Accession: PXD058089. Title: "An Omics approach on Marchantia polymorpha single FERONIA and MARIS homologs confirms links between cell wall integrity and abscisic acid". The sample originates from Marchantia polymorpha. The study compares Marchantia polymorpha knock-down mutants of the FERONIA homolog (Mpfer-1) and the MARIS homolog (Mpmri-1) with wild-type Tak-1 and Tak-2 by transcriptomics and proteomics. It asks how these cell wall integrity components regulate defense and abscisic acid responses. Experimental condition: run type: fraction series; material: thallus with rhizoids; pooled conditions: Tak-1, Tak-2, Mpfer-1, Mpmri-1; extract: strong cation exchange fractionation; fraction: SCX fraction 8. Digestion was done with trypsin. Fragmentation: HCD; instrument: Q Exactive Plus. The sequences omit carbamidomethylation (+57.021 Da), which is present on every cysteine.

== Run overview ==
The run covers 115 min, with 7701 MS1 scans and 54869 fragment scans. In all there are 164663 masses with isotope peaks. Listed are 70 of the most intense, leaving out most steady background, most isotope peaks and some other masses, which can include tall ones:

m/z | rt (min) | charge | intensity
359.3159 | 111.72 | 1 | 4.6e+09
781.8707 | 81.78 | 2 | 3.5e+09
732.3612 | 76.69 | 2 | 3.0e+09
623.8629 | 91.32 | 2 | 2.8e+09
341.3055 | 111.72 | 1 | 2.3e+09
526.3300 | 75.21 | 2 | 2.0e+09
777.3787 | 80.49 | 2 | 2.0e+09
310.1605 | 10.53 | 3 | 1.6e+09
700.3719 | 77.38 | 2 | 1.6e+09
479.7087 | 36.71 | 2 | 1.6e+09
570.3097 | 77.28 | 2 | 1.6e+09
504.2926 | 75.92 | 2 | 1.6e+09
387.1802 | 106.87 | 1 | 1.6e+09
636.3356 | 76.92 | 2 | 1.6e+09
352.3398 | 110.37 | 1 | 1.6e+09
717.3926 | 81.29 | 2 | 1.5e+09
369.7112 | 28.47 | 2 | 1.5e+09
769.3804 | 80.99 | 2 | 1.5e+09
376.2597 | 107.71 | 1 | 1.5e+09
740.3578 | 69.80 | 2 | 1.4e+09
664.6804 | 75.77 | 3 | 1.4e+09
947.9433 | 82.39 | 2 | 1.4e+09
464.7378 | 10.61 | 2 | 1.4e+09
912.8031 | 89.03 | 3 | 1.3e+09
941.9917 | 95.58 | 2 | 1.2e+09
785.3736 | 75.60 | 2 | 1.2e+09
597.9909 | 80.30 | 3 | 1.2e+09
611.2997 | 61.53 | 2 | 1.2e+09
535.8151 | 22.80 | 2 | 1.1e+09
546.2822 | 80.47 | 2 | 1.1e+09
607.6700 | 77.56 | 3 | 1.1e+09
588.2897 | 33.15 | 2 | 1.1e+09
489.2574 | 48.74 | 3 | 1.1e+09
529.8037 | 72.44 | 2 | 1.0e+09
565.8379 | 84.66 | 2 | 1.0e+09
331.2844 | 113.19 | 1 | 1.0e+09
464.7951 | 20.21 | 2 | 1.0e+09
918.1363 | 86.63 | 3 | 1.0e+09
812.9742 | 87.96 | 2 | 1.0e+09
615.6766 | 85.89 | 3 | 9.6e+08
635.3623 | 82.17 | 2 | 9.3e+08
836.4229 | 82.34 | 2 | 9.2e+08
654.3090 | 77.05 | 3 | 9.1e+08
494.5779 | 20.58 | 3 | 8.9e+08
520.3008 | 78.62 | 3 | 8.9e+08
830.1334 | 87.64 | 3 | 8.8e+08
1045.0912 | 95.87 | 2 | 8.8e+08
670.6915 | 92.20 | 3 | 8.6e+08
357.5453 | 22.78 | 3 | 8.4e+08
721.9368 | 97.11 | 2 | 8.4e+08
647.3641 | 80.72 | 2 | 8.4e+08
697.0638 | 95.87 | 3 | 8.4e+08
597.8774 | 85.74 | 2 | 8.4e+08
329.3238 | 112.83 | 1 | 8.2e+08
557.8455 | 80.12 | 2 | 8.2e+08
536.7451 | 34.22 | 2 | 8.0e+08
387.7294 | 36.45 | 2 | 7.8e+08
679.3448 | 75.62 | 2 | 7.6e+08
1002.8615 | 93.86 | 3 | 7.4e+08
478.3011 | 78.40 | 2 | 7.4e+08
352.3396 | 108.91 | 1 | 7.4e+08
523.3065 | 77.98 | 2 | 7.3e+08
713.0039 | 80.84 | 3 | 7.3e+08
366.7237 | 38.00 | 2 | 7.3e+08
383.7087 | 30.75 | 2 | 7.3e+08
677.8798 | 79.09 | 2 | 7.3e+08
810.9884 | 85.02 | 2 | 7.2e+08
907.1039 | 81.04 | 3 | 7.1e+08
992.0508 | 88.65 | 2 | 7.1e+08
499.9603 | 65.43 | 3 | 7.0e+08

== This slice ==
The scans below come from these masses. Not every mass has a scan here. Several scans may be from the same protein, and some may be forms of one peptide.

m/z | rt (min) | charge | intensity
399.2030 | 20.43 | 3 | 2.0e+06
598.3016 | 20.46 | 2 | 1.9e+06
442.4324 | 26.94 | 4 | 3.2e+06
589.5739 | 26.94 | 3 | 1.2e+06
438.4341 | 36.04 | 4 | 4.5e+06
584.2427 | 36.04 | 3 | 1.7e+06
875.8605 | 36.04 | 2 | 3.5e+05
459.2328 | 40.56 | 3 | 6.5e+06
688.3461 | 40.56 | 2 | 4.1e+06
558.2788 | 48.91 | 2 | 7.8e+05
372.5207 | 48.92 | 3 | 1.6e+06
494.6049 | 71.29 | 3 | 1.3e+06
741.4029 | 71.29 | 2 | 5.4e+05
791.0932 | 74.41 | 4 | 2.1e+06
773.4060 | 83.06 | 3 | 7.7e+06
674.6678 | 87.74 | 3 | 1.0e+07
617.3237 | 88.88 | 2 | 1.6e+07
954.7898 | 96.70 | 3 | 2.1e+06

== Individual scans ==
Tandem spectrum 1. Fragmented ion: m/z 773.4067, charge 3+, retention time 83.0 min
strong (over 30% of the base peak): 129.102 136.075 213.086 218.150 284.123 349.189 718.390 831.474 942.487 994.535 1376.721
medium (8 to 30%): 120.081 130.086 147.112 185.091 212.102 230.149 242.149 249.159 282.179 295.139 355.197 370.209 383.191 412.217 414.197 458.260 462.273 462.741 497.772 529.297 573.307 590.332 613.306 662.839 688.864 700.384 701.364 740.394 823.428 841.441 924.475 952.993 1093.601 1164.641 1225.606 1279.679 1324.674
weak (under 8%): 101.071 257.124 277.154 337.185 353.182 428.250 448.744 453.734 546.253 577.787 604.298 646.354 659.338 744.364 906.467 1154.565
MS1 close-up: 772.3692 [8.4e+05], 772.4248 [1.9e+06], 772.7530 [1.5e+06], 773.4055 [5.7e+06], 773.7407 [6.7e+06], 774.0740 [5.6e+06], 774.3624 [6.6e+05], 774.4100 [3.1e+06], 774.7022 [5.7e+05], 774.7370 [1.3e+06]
Peaks accounted for: {"y1 +K": 147.11, "y2 +A": 218.15, "y3 +M": 349.19, "y4 +L": 462.27, "y5 +Q": 590.33, "y6 +Q": 718.39, "y7 +L": 831.47, "y8 +Y": 994.54, "y8++": 497.77, "y9 +V": 1093.60, "y10 +A": 1164.64, "y11 +D": 1279.68, "y12 +P": 1376.72, "y12++": 688.86, "b2 +TK": 230.15, "b4 +LD": 458.26, "b5 +A": 529.30, "b7 +PN": 740.39, "b8 +T": 841.44, "b9 +T": 942.49, "b11 +PD": 1154.57, "b11++": 577.79, "b12 +A": 1225.61, "b12++": 613.31, "b13 +V": 1324.67, "b13++": 662.84, "b14++ +Y": 744.36, "y1-H2O": 129.10, "y1-NH3": 130.09, "y5-NH3": 573.31, "y6-NH3": 701.36, "b8-H2O": 823.43, "b8-H2O++": 412.22, "b9-H2O": 924.48, "b9-H2O++": 462.74, "b12-H2O++": 604.30, "int PD-CO": 185.09, "int PN": 212.10, "int PD": 213.09, "int LQ": 242.15, "int YL-CO": 249.16, "int QQ": 257.12, "int YL": 277.15, "int DAP": 284.12, "int LQQ": 370.21, "int PDAV": 383.19, "int PNTT": 414.20, "int KLDA": 428.25, "int PDAVY": 546.25, "int PDAVYL": 659.34, "immonium Q": 101.07, "immonium Y": 136.08}
ID: TKLDAPNTTPDAVYLQQLMAK [0.99]
Protein: UDP-N-acetylmuramoyl-L-alanyl-D-glutamate--2,6-diaminopimelate ligase MurE homolog, chloroplastic (AXG93_2752s2290, A0A176VV95)

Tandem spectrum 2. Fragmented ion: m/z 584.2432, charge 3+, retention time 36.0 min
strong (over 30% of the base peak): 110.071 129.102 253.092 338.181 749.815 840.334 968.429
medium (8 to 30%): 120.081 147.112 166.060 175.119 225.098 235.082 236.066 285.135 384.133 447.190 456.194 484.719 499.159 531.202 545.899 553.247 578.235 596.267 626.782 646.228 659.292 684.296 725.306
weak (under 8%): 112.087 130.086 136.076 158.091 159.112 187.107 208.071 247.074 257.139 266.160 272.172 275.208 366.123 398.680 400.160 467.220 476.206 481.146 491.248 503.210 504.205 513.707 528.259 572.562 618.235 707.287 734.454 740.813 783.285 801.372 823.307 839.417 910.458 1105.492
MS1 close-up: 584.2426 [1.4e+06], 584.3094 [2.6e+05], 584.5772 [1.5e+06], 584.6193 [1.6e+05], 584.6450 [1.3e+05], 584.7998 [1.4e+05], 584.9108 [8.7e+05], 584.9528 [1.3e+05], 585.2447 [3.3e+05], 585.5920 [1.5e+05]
Peaks accounted for: {"y1 +R": 175.12, "y2 +Y": 338.18, "y3 +E": 467.22, "y4 +E": 596.27, "y5 +E": 725.31, "y6 +D": 840.33, "y7 +K": 968.43, "y7++": 484.72, "y8 +H": 1105.49, "y8++": 553.25, "y9++ +F": 626.78, "y10++ +D": 684.30, "y11++ +M": 749.82, "y12+++ +H": 545.90, "b2 +DH": 253.09, "b3 +M": 384.13, "b4 +D": 499.16, "b5 +F": 646.23, "b6 +H": 783.29, "b7++ +K": 456.19, "b8++ +D": 513.71, "y1-NH3": 158.09, "y6-NH3": 823.31, "y7-NH3++": 476.21, "y11-H2O++": 740.81, "b2-H2O": 235.08, "b3-H2O": 366.12, "b4-H2O": 481.15, "b7-H2O++": 447.19, "a2": 225.10, "a5": 618.24, "int MD": 247.07, "int FH-CO": 257.14, "int HK": 266.16, "int FH": 285.14, "int DFH": 400.16, "int DFHK": 528.26, "int HMDF": 531.20, "immonium H": 110.07, "immonium R-NH3": 112.09, "immonium F": 120.08, "immonium Y": 136.08}
ID: DHMDFHKDEEEYR [0.99]
Protein: UDP-N-acetylmuramoyl-L-alanyl-D-glutamate--2,6-diaminopimelate ligase MurE homolog, chloroplastic (AXG93_2752s2290, A0A176VV95)

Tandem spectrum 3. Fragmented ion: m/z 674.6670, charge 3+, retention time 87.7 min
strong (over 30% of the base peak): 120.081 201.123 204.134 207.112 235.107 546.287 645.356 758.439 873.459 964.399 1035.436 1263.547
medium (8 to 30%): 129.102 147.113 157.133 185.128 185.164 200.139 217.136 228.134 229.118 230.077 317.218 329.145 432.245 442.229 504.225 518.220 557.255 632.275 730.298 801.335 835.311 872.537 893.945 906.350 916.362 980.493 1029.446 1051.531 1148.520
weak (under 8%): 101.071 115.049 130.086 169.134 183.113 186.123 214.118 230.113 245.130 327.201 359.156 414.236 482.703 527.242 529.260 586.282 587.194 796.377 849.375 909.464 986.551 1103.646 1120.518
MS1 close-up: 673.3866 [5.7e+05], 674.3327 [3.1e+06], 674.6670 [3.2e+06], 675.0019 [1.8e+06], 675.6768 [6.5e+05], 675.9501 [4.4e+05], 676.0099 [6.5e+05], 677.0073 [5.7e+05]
Peaks accounted for: {"y1 +K": 147.11, "y2 +G": 204.13, "y3 +I": 317.22, "y4 +D": 432.25, "y5 +N": 546.29, "y6 +V": 645.36, "y7 +I": 758.44, "y8 +D": 873.46, "y9 +L": 986.55, "y16++": 893.95, "b2 +SF": 235.11, "b7": 849.38, "b8 +D": 964.40, "b8++": 482.70, "b9 +A": 1035.44, "b9++": 518.22, "b10 +L": 1148.52, "b11 +D": 1263.55, "b11++": 632.28, "y1-H2O": 129.10, "y1-NH3": 130.09, "y2-H2O": 186.12, "y4-H2O": 414.24, "y5-NH3": 529.26, "a2": 207.11, "a10": 1120.52, "int AL-CO": 157.13, "int AL": 185.13, "int LD-CO": 201.12, "int VN": 214.12, "int LD": 229.12, "int ND": 230.08, "int IVN": 327.20, "int VND": 329.15, "int DIVN": 442.23, "immonium F": 120.08}
ID: SFLDRDDDALDIVNDIGK as its M+1 isotope [0.99]
Protein: UDP-N-acetylmuramoyl-L-alanyl-D-glutamate--2,6-diaminopimelate ligase MurE homolog, chloroplastic (AXG93_2752s2290, A0A176VV95)

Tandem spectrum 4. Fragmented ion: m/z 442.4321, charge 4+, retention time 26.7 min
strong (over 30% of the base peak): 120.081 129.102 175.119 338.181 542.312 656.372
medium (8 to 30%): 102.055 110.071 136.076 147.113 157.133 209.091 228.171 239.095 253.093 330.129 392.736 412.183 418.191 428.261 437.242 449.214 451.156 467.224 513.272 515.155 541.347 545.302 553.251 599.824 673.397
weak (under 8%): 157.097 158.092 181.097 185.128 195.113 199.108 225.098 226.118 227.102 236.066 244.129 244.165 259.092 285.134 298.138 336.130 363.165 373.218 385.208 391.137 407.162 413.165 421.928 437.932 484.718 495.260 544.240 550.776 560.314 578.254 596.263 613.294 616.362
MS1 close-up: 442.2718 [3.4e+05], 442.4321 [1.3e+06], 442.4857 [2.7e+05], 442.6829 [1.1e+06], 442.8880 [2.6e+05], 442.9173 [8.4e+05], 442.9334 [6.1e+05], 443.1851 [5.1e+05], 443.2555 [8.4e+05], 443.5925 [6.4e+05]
Relative to scan 2, the neutral mass is about 15.99 Da heavier. The peaks in common include that scan's b2, y1, y2, y3, y4, y7++ and y8++. Moved by the same mass: that scan's b4 to 515.16.
Peaks accounted for: {"y1 +R": 175.12, "y2 +Y": 338.18, "y3 +E": 467.22, "y4 +E": 596.26, "y7++ +KDE": 484.72, "y8++ +H": 553.25, "y9+++ +F": 418.19, "b2 +DH": 253.09, "b4 +M[Oxidation]D": 515.16, "y1-NH3": 158.09, "y3-H2O": 449.21, "y4-H2O": 578.25, "y8-H2O++": 544.24, "b3-CH4SO": 336.13, "b4-CH4SO": 451.16, "b6-H2O++": 391.14, "a2": 225.10, "prec-H2O++++": 437.93, "immonium E": 102.06, "immonium H": 110.07, "immonium F": 120.08, "immonium Y": 136.08}
ID: DHM[Oxidation]DFHKDEEEYR [0.99]
Protein: UDP-N-acetylmuramoyl-L-alanyl-D-glutamate--2,6-diaminopimelate ligase MurE homolog, chloroplastic (AXG93_2752s2290, A0A176VV95)

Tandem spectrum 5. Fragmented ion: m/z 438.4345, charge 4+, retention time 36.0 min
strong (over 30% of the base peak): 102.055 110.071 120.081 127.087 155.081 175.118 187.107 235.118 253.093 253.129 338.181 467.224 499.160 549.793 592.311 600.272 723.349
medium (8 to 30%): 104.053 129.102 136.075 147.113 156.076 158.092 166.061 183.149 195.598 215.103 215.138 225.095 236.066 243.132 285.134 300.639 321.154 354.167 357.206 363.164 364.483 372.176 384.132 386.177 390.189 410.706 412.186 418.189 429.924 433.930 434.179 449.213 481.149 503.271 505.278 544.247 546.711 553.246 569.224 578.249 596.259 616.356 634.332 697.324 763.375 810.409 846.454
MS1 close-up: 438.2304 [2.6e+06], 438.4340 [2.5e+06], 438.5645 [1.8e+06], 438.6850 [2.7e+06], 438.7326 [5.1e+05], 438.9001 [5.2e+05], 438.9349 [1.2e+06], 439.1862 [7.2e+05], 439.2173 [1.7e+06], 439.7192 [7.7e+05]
Same neutral mass as scan 2, in a different charge state and at about the same time. The peaks in common include that scan's b2, b3, b4, y1, y2, y3, y4 and y8++.
Peaks accounted for: {"y1 +R": 175.12, "y2 +Y": 338.18, "y3 +E": 467.22, "y4 +E": 596.26, "y8++": 553.25, "y9+++ +F": 418.19, "b2 +DH": 253.09, "b3 +M": 384.13, "b4 +D": 499.16, "y1-NH3": 158.09, "y2-NH3": 321.15, "y3-H2O": 449.21, "y4-H2O": 578.25, "y8-H2O++": 544.25, "b4-H2O": 481.15, "b9-H2O++": 569.22, "a2": 225.10, "prec-H2O++++": 433.93, "prec-NH3++++": 434.18, "int FH": 285.13, "immonium E": 102.06, "immonium M": 104.05, "immonium H": 110.07, "immonium F": 120.08, "immonium Y": 136.08}
ID: DHMDFHKDEEEYR [0.99]
Protein: UDP-N-acetylmuramoyl-L-alanyl-D-glutamate--2,6-diaminopimelate ligase MurE homolog, chloroplastic (AXG93_2752s2290, A0A176VV95)

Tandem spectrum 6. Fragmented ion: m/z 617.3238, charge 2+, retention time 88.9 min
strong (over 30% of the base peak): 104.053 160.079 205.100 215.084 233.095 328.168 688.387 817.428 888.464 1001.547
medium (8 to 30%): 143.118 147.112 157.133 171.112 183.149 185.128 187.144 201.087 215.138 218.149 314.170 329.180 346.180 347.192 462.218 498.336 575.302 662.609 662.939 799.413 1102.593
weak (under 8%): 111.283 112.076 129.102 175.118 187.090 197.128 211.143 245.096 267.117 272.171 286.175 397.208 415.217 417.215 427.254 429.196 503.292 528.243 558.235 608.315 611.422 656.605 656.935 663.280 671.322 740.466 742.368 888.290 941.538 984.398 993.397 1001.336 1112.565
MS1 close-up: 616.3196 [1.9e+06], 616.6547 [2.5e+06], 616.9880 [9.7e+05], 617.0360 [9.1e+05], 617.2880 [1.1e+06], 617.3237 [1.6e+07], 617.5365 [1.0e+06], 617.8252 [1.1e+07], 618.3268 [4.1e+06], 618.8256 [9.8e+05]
Peaks accounted for: {"y1 +K": 147.11, "y2 +A": 218.15, "y3 +E": 347.19, "y4 +D": 462.22, "y5 +L": 575.30, "y6 +L": 688.39, "y7 +E": 817.43, "y8 +A": 888.46, "y9 +L": 1001.55, "y10 +T": 1102.59, "b2 +MT": 233.10, "b3 +L": 346.18, "b4 +A": 417.22, "y1-H2O": 129.10, "y3-H2O": 329.18, "y7-H2O": 799.41, "b2-H2O": 215.08, "b3-H2O": 328.17, "b5-H2O": 528.24, "a2": 205.10, "prec-H2O++": 608.32, "int LA-CO": 157.13, "int LA": 185.13, "int TL-CO": 187.14, "int TL-H2O": 197.13, "int AE": 201.09, "int TL": 215.14, "int TLA": 286.18, "int LAE": 314.17, "int TLAE": 415.22, "int LAEL": 427.25, "int LDEA": 429.20, "immonium M": 104.05}
ID: MTLAELLDEAK [0.99]
Protein: UDP-N-acetylmuramoyl-L-alanyl-D-glutamate--2,6-diaminopimelate ligase MurE homolog, chloroplastic (AXG93_2752s2290, A0A176VV95)

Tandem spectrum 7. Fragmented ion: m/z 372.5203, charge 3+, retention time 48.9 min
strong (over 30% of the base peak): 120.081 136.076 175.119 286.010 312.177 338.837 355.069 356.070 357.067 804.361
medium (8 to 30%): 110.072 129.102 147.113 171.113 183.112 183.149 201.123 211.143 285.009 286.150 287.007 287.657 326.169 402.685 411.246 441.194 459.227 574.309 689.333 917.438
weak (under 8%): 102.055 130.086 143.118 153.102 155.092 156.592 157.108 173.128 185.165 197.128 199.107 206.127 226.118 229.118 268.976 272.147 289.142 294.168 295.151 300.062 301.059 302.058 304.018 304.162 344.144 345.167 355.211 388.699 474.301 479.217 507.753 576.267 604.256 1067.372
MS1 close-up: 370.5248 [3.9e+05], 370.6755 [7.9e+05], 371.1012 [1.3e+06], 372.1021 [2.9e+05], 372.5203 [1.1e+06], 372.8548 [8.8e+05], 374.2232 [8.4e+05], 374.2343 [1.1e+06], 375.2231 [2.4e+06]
Peaks accounted for: {"y1 +R": 175.12, "y2 +H": 312.18, "y2++": 156.59, "y3 +V": 411.25, "y3++": 206.13, "y4 +Y": 574.31, "y4++": 287.66, "y5 +D": 689.33, "y5++": 345.17, "y6++ +D": 402.69, "y7 +L": 917.44, "y7++": 459.23, "y8++ +P": 507.75, "y8+++": 338.84, "b2 +TP": 199.11, "y1-H2O": 157.11, "y2-H2O": 294.17, "y2-NH3": 295.15, "a2": 171.11, "int PLD": 326.17, "int LDD": 344.14, "int PLDD": 441.19, "int PLDDY": 604.26, "immonium H": 110.07, "immonium Y": 136.08}
ID: TPLDDYVHR [0.99]
Protein: Uncharacterized protein (AXG93_4421s1340, A0A176WHC3)

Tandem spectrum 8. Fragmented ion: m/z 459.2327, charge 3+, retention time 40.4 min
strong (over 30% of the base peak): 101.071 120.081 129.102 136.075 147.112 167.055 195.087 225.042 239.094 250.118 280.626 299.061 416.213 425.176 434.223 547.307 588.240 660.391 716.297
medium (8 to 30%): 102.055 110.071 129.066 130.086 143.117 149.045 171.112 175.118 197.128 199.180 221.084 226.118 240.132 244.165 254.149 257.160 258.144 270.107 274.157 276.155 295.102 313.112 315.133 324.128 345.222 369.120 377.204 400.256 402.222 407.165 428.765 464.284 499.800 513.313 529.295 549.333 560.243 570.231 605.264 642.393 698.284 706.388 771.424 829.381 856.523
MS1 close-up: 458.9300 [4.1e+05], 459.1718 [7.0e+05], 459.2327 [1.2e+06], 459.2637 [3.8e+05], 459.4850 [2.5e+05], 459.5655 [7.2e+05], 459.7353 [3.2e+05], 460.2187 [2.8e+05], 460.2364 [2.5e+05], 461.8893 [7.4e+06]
Peaks accounted for: {"y1 +K": 147.11, "y2 +E": 276.16, "y3 +T": 377.20, "y4 +G": 434.22, "y5 +I": 547.31, "y5++": 274.16, "y6 +I": 660.39, "b2 +GH": 195.09, "b3 +E": 324.13, "b4 +T": 425.18, "b5 +Y": 588.24, "b6 +Q": 716.30, "b7 +I": 829.38, "y1-H2O": 129.10, "y1-NH3": 130.09, "y2-H2O": 258.14, "y4-H2O": 416.21, "y5-H2O": 529.30, "y7-NH3": 771.42, "b4-H2O": 407.17, "b5-H2O": 570.23, "b6-H2O": 698.28, "a5": 560.24, "int IG-CO": 143.12, "int IG": 171.11, "immonium Q": 101.07, "immonium E": 102.06, "immonium H": 110.07, "immonium Y": 136.08}
ID: GHETYQIIGTEK [0.99]
Protein: UDP-N-acetylmuramoyl-L-alanyl-D-glutamate--2,6-diaminopimelate ligase MurE homolog, chloroplastic (AXG93_2752s2290, A0A176VV95)

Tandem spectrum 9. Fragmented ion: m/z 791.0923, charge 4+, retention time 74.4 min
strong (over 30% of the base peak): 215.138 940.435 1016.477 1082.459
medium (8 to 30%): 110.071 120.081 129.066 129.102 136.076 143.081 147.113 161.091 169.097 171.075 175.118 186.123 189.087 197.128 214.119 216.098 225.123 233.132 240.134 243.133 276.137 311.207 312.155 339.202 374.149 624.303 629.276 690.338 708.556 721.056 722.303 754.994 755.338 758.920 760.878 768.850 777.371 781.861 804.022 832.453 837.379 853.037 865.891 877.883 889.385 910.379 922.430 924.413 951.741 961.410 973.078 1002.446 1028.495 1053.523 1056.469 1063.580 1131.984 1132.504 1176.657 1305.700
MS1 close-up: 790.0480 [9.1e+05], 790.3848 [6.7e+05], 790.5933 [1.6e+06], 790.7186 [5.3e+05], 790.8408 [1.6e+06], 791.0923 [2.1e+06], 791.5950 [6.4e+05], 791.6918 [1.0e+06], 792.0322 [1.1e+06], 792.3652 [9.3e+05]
Peaks accounted for: {"y1 +R": 175.12, "y6": 690.34, "y7 +S": 777.37, "y8 +Y": 940.44, "y9 +L": 1053.52, "y11++ +GH": 624.30, "y14++ +SSD": 768.85, "y15++ +H": 837.38, "y16++ +G": 865.89, "y17++ +I": 922.43, "y18++ +C": 1002.45, "y19++ +C": 1082.46, "y20++ +V": 1131.98, "y20+++": 754.99, "y21+++ +F": 804.02, "y22+++ +M[Oxidation]": 853.04, "y24+++ +GD": 910.38, "y26+++ +ST": 973.08, "b2 +EI": 243.13, "b2-H2O": 225.12, "b3-H2O": 312.16, "a2": 215.14, "int ST-CO": 161.09, "int ST-H2O": 171.08, "int ST": 189.09, "immonium H": 110.07, "immonium F": 120.08, "immonium Y": 136.08}
ID: EISTGDM[Oxidation]FVCCIGHSSDGHLYSSEAVER as its M+2 isotope [0.99]
Protein: UDP-N-acetylmuramoyl-L-alanyl-D-glutamate--2,6-diaminopimelate ligase MurE homolog, chloroplastic (AXG93_2752s2290, A0A176VV95)

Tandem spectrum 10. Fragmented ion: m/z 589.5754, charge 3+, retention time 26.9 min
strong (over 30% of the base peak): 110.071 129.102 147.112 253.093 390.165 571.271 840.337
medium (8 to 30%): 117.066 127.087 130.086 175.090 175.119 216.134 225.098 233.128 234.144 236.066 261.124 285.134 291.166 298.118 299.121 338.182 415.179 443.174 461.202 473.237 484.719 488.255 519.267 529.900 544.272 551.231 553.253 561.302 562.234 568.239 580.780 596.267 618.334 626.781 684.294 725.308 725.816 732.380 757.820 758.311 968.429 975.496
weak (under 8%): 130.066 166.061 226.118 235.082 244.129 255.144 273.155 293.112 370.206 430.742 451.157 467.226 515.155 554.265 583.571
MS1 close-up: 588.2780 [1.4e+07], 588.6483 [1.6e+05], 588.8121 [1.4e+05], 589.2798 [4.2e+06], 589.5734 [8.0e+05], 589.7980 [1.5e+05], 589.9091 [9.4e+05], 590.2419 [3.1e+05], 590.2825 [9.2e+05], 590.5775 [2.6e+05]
Same neutral mass as scan 4, at another charge and at about the same time. Recurring here: that scan's b2, b4, y1, y2, y3, y4, y7++ and y8++.
Peaks accounted for: {"y1 +R": 175.12, "y2 +Y": 338.18, "y3 +E": 467.23, "y4 +E": 596.27, "y5 +E": 725.31, "y6 +D": 840.34, "y7 +K": 968.43, "y7++": 484.72, "y8++ +H": 553.25, "y9++ +F": 626.78, "y10++ +D": 684.29, "y11++ +M[Oxidation]": 757.82, "y12+++ +H": 551.23, "b2 +DH": 253.09, "b4 +M[Oxidation]D": 515.16, "y11-CH4SO++": 725.82, "b2-H2O": 235.08, "b4-CH4SO": 451.16, "a2": 225.10, "prec-CH4SO+++": 568.24, "prec-H2O+++": 583.57, "immonium H": 110.07}
ID: DHM[Oxidation]DFHKDEEEYR [0.99]
Protein: UDP-N-acetylmuramoyl-L-alanyl-D-glutamate--2,6-diaminopimelate ligase MurE homolog, chloroplastic (AXG93_2752s2290, A0A176VV95)

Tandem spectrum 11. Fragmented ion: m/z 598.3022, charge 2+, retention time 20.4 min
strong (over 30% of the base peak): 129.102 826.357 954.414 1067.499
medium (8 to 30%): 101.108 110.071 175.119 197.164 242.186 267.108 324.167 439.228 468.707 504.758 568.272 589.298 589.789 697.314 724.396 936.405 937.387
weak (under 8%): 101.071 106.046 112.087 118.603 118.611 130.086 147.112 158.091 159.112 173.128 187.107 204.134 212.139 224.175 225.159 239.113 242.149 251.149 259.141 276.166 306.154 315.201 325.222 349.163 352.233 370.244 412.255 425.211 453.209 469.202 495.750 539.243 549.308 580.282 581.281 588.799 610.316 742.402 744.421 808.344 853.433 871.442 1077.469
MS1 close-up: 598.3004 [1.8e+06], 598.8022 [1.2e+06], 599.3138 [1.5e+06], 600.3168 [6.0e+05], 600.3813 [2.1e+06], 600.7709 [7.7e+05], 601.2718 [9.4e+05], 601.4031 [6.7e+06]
Peaks accounted for: {"y1 +R": 175.12, "y2 +T": 276.17, "y3 +Y": 439.23, "y4 +E": 568.27, "y5 +E": 697.31, "y5++": 349.16, "y6 +E": 826.36, "y7 +Q": 954.41, "y8 +L": 1067.50, "b2 +KL": 242.19, "b3 +Q": 370.24, "y1-NH3": 158.09, "y2-NH3": 259.14, "y6-H2O": 808.34, "y7-H2O": 936.41, "y7-NH3": 937.39, "y7-H2O++": 468.71, "y7-NH3++": 469.20, "b2-H2O": 224.18, "b2-NH3": 225.16, "b3-H2O": 352.23, "b5-H2O": 610.32, "b5-NH3++": 306.15, "a1": 101.11, "prec-H2O++": 589.30, "prec-NH3++": 589.79, "int LQ": 242.15, "immonium Q": 101.07, "immonium R-NH3": 112.09}
ID: KLQEEEYTR [0.99]
Protein: UDP-N-acetylmuramoyl-L-alanyl-D-glutamate--2,6-diaminopimelate ligase MurE homolog, chloroplastic (AXG93_2752s2290, A0A176VV95)

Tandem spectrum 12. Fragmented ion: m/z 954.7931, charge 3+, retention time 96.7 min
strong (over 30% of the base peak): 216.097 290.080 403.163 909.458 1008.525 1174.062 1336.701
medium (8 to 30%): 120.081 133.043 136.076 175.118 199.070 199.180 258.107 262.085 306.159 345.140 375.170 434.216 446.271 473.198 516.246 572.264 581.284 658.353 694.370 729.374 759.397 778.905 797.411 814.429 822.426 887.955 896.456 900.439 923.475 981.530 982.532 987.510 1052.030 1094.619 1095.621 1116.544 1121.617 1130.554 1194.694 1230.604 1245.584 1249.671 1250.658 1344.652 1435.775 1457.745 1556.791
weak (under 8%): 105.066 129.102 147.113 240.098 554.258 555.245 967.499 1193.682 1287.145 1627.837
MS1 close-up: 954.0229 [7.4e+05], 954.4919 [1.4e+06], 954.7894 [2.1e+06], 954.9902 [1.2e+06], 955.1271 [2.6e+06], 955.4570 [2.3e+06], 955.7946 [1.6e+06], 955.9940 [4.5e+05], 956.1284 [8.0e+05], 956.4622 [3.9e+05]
Peaks accounted for: {"y1 +R": 175.12, "y4 +ALS": 446.27, "y6 +PD": 658.35, "y7 +T": 759.40, "y8 +H": 896.46, "y9 +A": 967.50, "y10 +Y": 1130.55, "y11 +D": 1245.58, "y12 +V": 1344.65, "y13 +I": 1457.75, "y13++": 729.37, "y14 +V": 1556.79, "y14++": 778.91, "y15 +A": 1627.84, "y15++": 814.43, "y16++ +F": 887.96, "y17++ +A": 923.48, "y18++ +Q": 987.51, "y19++ +E": 1052.03, "y20++ +E": 1116.54, "y21++ +D": 1174.06, "y22++ +I": 1230.60, "y23++ +L": 1287.15, "b2 +CE": 290.08, "b3 +L": 403.16, "b4 +I": 516.25, "a1": 133.04, "a2": 262.09, "a3": 375.17, "int EQ-H2O": 240.10, "int EQ": 258.11, "immonium F": 120.08, "immonium Y": 136.08}
ID: CELIDEEQAFAVIVDYAHTPDALSR [0.99]
Protein: UDP-N-acetylmuramoyl-L-alanyl-D-glutamate--2,6-diaminopimelate ligase MurE homolog, chloroplastic (AXG93_2752s2290, A0A176VV95)

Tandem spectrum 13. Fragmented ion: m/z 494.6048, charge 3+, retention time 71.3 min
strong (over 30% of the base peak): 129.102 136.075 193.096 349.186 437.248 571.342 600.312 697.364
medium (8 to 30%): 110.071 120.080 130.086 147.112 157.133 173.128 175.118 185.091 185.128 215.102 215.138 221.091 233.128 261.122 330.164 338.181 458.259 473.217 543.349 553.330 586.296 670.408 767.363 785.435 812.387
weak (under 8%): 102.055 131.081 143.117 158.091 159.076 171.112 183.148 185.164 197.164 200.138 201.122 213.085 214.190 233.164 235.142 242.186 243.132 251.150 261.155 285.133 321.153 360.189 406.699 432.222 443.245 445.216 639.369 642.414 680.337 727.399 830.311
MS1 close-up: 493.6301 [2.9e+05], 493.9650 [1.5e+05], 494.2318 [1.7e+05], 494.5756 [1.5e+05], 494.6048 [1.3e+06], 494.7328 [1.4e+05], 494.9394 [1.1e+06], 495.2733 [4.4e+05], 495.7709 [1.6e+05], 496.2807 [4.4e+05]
Peaks accounted for: {"y1 +R": 175.12, "y2 +Y": 338.18, "y3 +V": 437.25, "y4 +Y": 600.31, "y5 +P": 697.36, "y5++": 349.19, "y6 +D": 812.39, "y6++": 406.70, "b2 +KL": 242.19, "b4 +SE": 458.26, "b5 +I": 571.34, "b6 +V": 670.41, "b7 +D": 785.44, "y1-NH3": 158.09, "y2-NH3": 321.15, "y5-NH3": 680.34, "b5-H2O": 553.33, "a2": 214.19, "a5": 543.35, "a6": 642.41, "int LS-CO": 173.13, "int DP-CO": 185.09, "int LS": 201.12, "int DP": 213.09, "int VD": 215.10, "int EI-CO": 215.14, "int PY-CO": 233.13, "int EI": 243.13, "int PY": 261.12, "int LSE": 330.16, "int PYV": 360.19, "int LSEI": 443.25, "immonium E": 102.06, "immonium Y": 136.08}
ID: KLSEIVDPYVYR [0.99]
Protein: Uncharacterized protein (AXG93_4421s1340, A0A176WHC3)

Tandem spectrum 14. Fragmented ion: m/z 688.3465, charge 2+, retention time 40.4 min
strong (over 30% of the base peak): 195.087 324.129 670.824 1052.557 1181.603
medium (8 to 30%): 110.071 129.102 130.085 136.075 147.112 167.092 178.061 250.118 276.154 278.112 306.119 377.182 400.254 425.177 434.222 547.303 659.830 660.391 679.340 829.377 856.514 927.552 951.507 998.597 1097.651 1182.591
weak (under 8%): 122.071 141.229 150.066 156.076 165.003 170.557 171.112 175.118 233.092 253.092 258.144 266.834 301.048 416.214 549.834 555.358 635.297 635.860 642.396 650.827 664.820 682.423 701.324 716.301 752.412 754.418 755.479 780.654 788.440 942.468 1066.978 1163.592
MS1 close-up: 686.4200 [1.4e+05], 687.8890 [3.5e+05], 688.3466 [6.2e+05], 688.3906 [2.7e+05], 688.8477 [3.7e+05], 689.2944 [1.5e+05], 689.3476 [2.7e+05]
Same neutral mass as scan 8, at another charge and at about the same time. Shared peaks include scan 8's b4, b6, b7, y1, y2, y4, y5 and y6.
Peaks accounted for: {"y1 +K": 147.11, "y2 +E": 276.15, "y4 +GT": 434.22, "y5 +I": 547.30, "y6 +I": 660.39, "y7 +Q": 788.44, "y8 +Y": 951.51, "y9 +T": 1052.56, "y10 +E": 1181.60, "y11++ +H": 659.83, "b2 +GH": 195.09, "b3 +E": 324.13, "b4 +T": 425.18, "b6 +YQ": 716.30, "b7 +I": 829.38, "b8 +I": 942.47, "y1-H2O": 129.10, "y1-NH3": 130.09, "y2-H2O": 258.14, "y4-H2O": 416.21, "y10-H2O": 1163.59, "y11-H2O++": 650.83, "b3-H2O": 306.12, "a2": 167.09, "prec-H2O++": 679.34, "int IG": 171.11, "immonium H": 110.07, "immonium Y": 136.08}
ID: GHETYQIIGTEK [0.99]
Protein: UDP-N-acetylmuramoyl-L-alanyl-D-glutamate--2,6-diaminopimelate ligase MurE homolog, chloroplastic (AXG93_2752s2290, A0A176VV95)
Further peaks fit a co-eluting peptide: NYVAATINKPGVK [z=2] - b2 278.11, b3 377.18, y4 400.25, y7 755.48, y9 927.55, y10 998.60

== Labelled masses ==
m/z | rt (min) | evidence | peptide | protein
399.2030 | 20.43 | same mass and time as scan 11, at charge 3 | KLQEEEYTR | UDP-N-acetylmuramoyl-L-alanyl-D-glutamate--2,6-diaminopimelate ligase MurE homolog, chloroplastic (A0A176VV95)
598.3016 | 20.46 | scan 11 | KLQEEEYTR | UDP-N-acetylmuramoyl-L-alanyl-D-glutamate--2,6-diaminopimelate ligase MurE homolog, chloroplastic (A0A176VV95)
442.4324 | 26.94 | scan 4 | DHM[Oxidation]DFHKDEEEYR | UDP-N-acetylmuramoyl-L-alanyl-D-glutamate--2,6-diaminopimelate ligase MurE homolog, chloroplastic (A0A176VV95)
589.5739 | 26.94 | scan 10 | DHM[Oxidation]DFHKDEEEYR | UDP-N-acetylmuramoyl-L-alanyl-D-glutamate--2,6-diaminopimelate ligase MurE homolog, chloroplastic (A0A176VV95)
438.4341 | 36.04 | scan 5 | DHMDFHKDEEEYR | UDP-N-acetylmuramoyl-L-alanyl-D-glutamate--2,6-diaminopimelate ligase MurE homolog, chloroplastic (A0A176VV95)
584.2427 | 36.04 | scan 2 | DHMDFHKDEEEYR | UDP-N-acetylmuramoyl-L-alanyl-D-glutamate--2,6-diaminopimelate ligase MurE homolog, chloroplastic (A0A176VV95)
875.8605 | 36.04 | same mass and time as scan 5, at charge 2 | DHMDFHKDEEEYR | UDP-N-acetylmuramoyl-L-alanyl-D-glutamate--2,6-diaminopimelate ligase MurE homolog, chloroplastic (A0A176VV95)
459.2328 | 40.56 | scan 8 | GHETYQIIGTEK | UDP-N-acetylmuramoyl-L-alanyl-D-glutamate--2,6-diaminopimelate ligase MurE homolog, chloroplastic (A0A176VV95)
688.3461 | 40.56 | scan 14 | GHETYQIIGTEK | UDP-N-acetylmuramoyl-L-alanyl-D-glutamate--2,6-diaminopimelate ligase MurE homolog, chloroplastic (A0A176VV95)
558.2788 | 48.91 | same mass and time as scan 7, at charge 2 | TPLDDYVHR | Uncharacterized protein (A0A176WHC3)
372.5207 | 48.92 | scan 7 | TPLDDYVHR | Uncharacterized protein (A0A176WHC3)
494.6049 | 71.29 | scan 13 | KLSEIVDPYVYR | Uncharacterized protein (A0A176WHC3)
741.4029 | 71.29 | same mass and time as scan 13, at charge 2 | KLSEIVDPYVYR | Uncharacterized protein (A0A176WHC3)
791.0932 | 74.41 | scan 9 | EISTGDM[Oxidation]FVCCIGHSSDGHLYSSEAVER as its M+2 isotope | UDP-N-acetylmuramoyl-L-alanyl-D-glutamate--2,6-diaminopimelate ligase MurE homolog, chloroplastic (A0A176VV95)
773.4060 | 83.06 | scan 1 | TKLDAPNTTPDAVYLQQLMAK | UDP-N-acetylmuramoyl-L-alanyl-D-glutamate--2,6-diaminopimelate ligase MurE homolog, chloroplastic (A0A176VV95)
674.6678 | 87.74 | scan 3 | SFLDRDDDALDIVNDIGK as its M+1 isotope | UDP-N-acetylmuramoyl-L-alanyl-D-glutamate--2,6-diaminopimelate ligase MurE homolog, chloroplastic (A0A176VV95)
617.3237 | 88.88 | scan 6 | MTLAELLDEAK | UDP-N-acetylmuramoyl-L-alanyl-D-glutamate--2,6-diaminopimelate ligase MurE homolog, chloroplastic (A0A176VV95)
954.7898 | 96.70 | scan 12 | CELIDEEQAFAVIVDYAHTPDALSR | UDP-N-acetylmuramoyl-L-alanyl-D-glutamate--2,6-diaminopimelate ligase MurE homolog, chloroplastic (A0A176VV95)

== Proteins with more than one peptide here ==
- Scans 1, 2, 3, 4, 5, 6, 8, 9, 10, 11, 12 and 14: 8 peptides of UDP-N-acetylmuramoyl-L-alanyl-D-glutamate--2,6-diaminopimelate ligase MurE homolog, chloroplastic (AXG93_2752s2290, A0A176VV95). These scans cover residues 141-149, 218-235, 309-319, 342-369, 457-477, 516-528, 649-673 and 792-803 of its 898 residues.
- Scans 7 and 13: 2 peptides of Uncharacterized protein (AXG93_4421s1340, A0A176WHC3). These scans cover residues 28-36 and 362-373 of its 629 residues.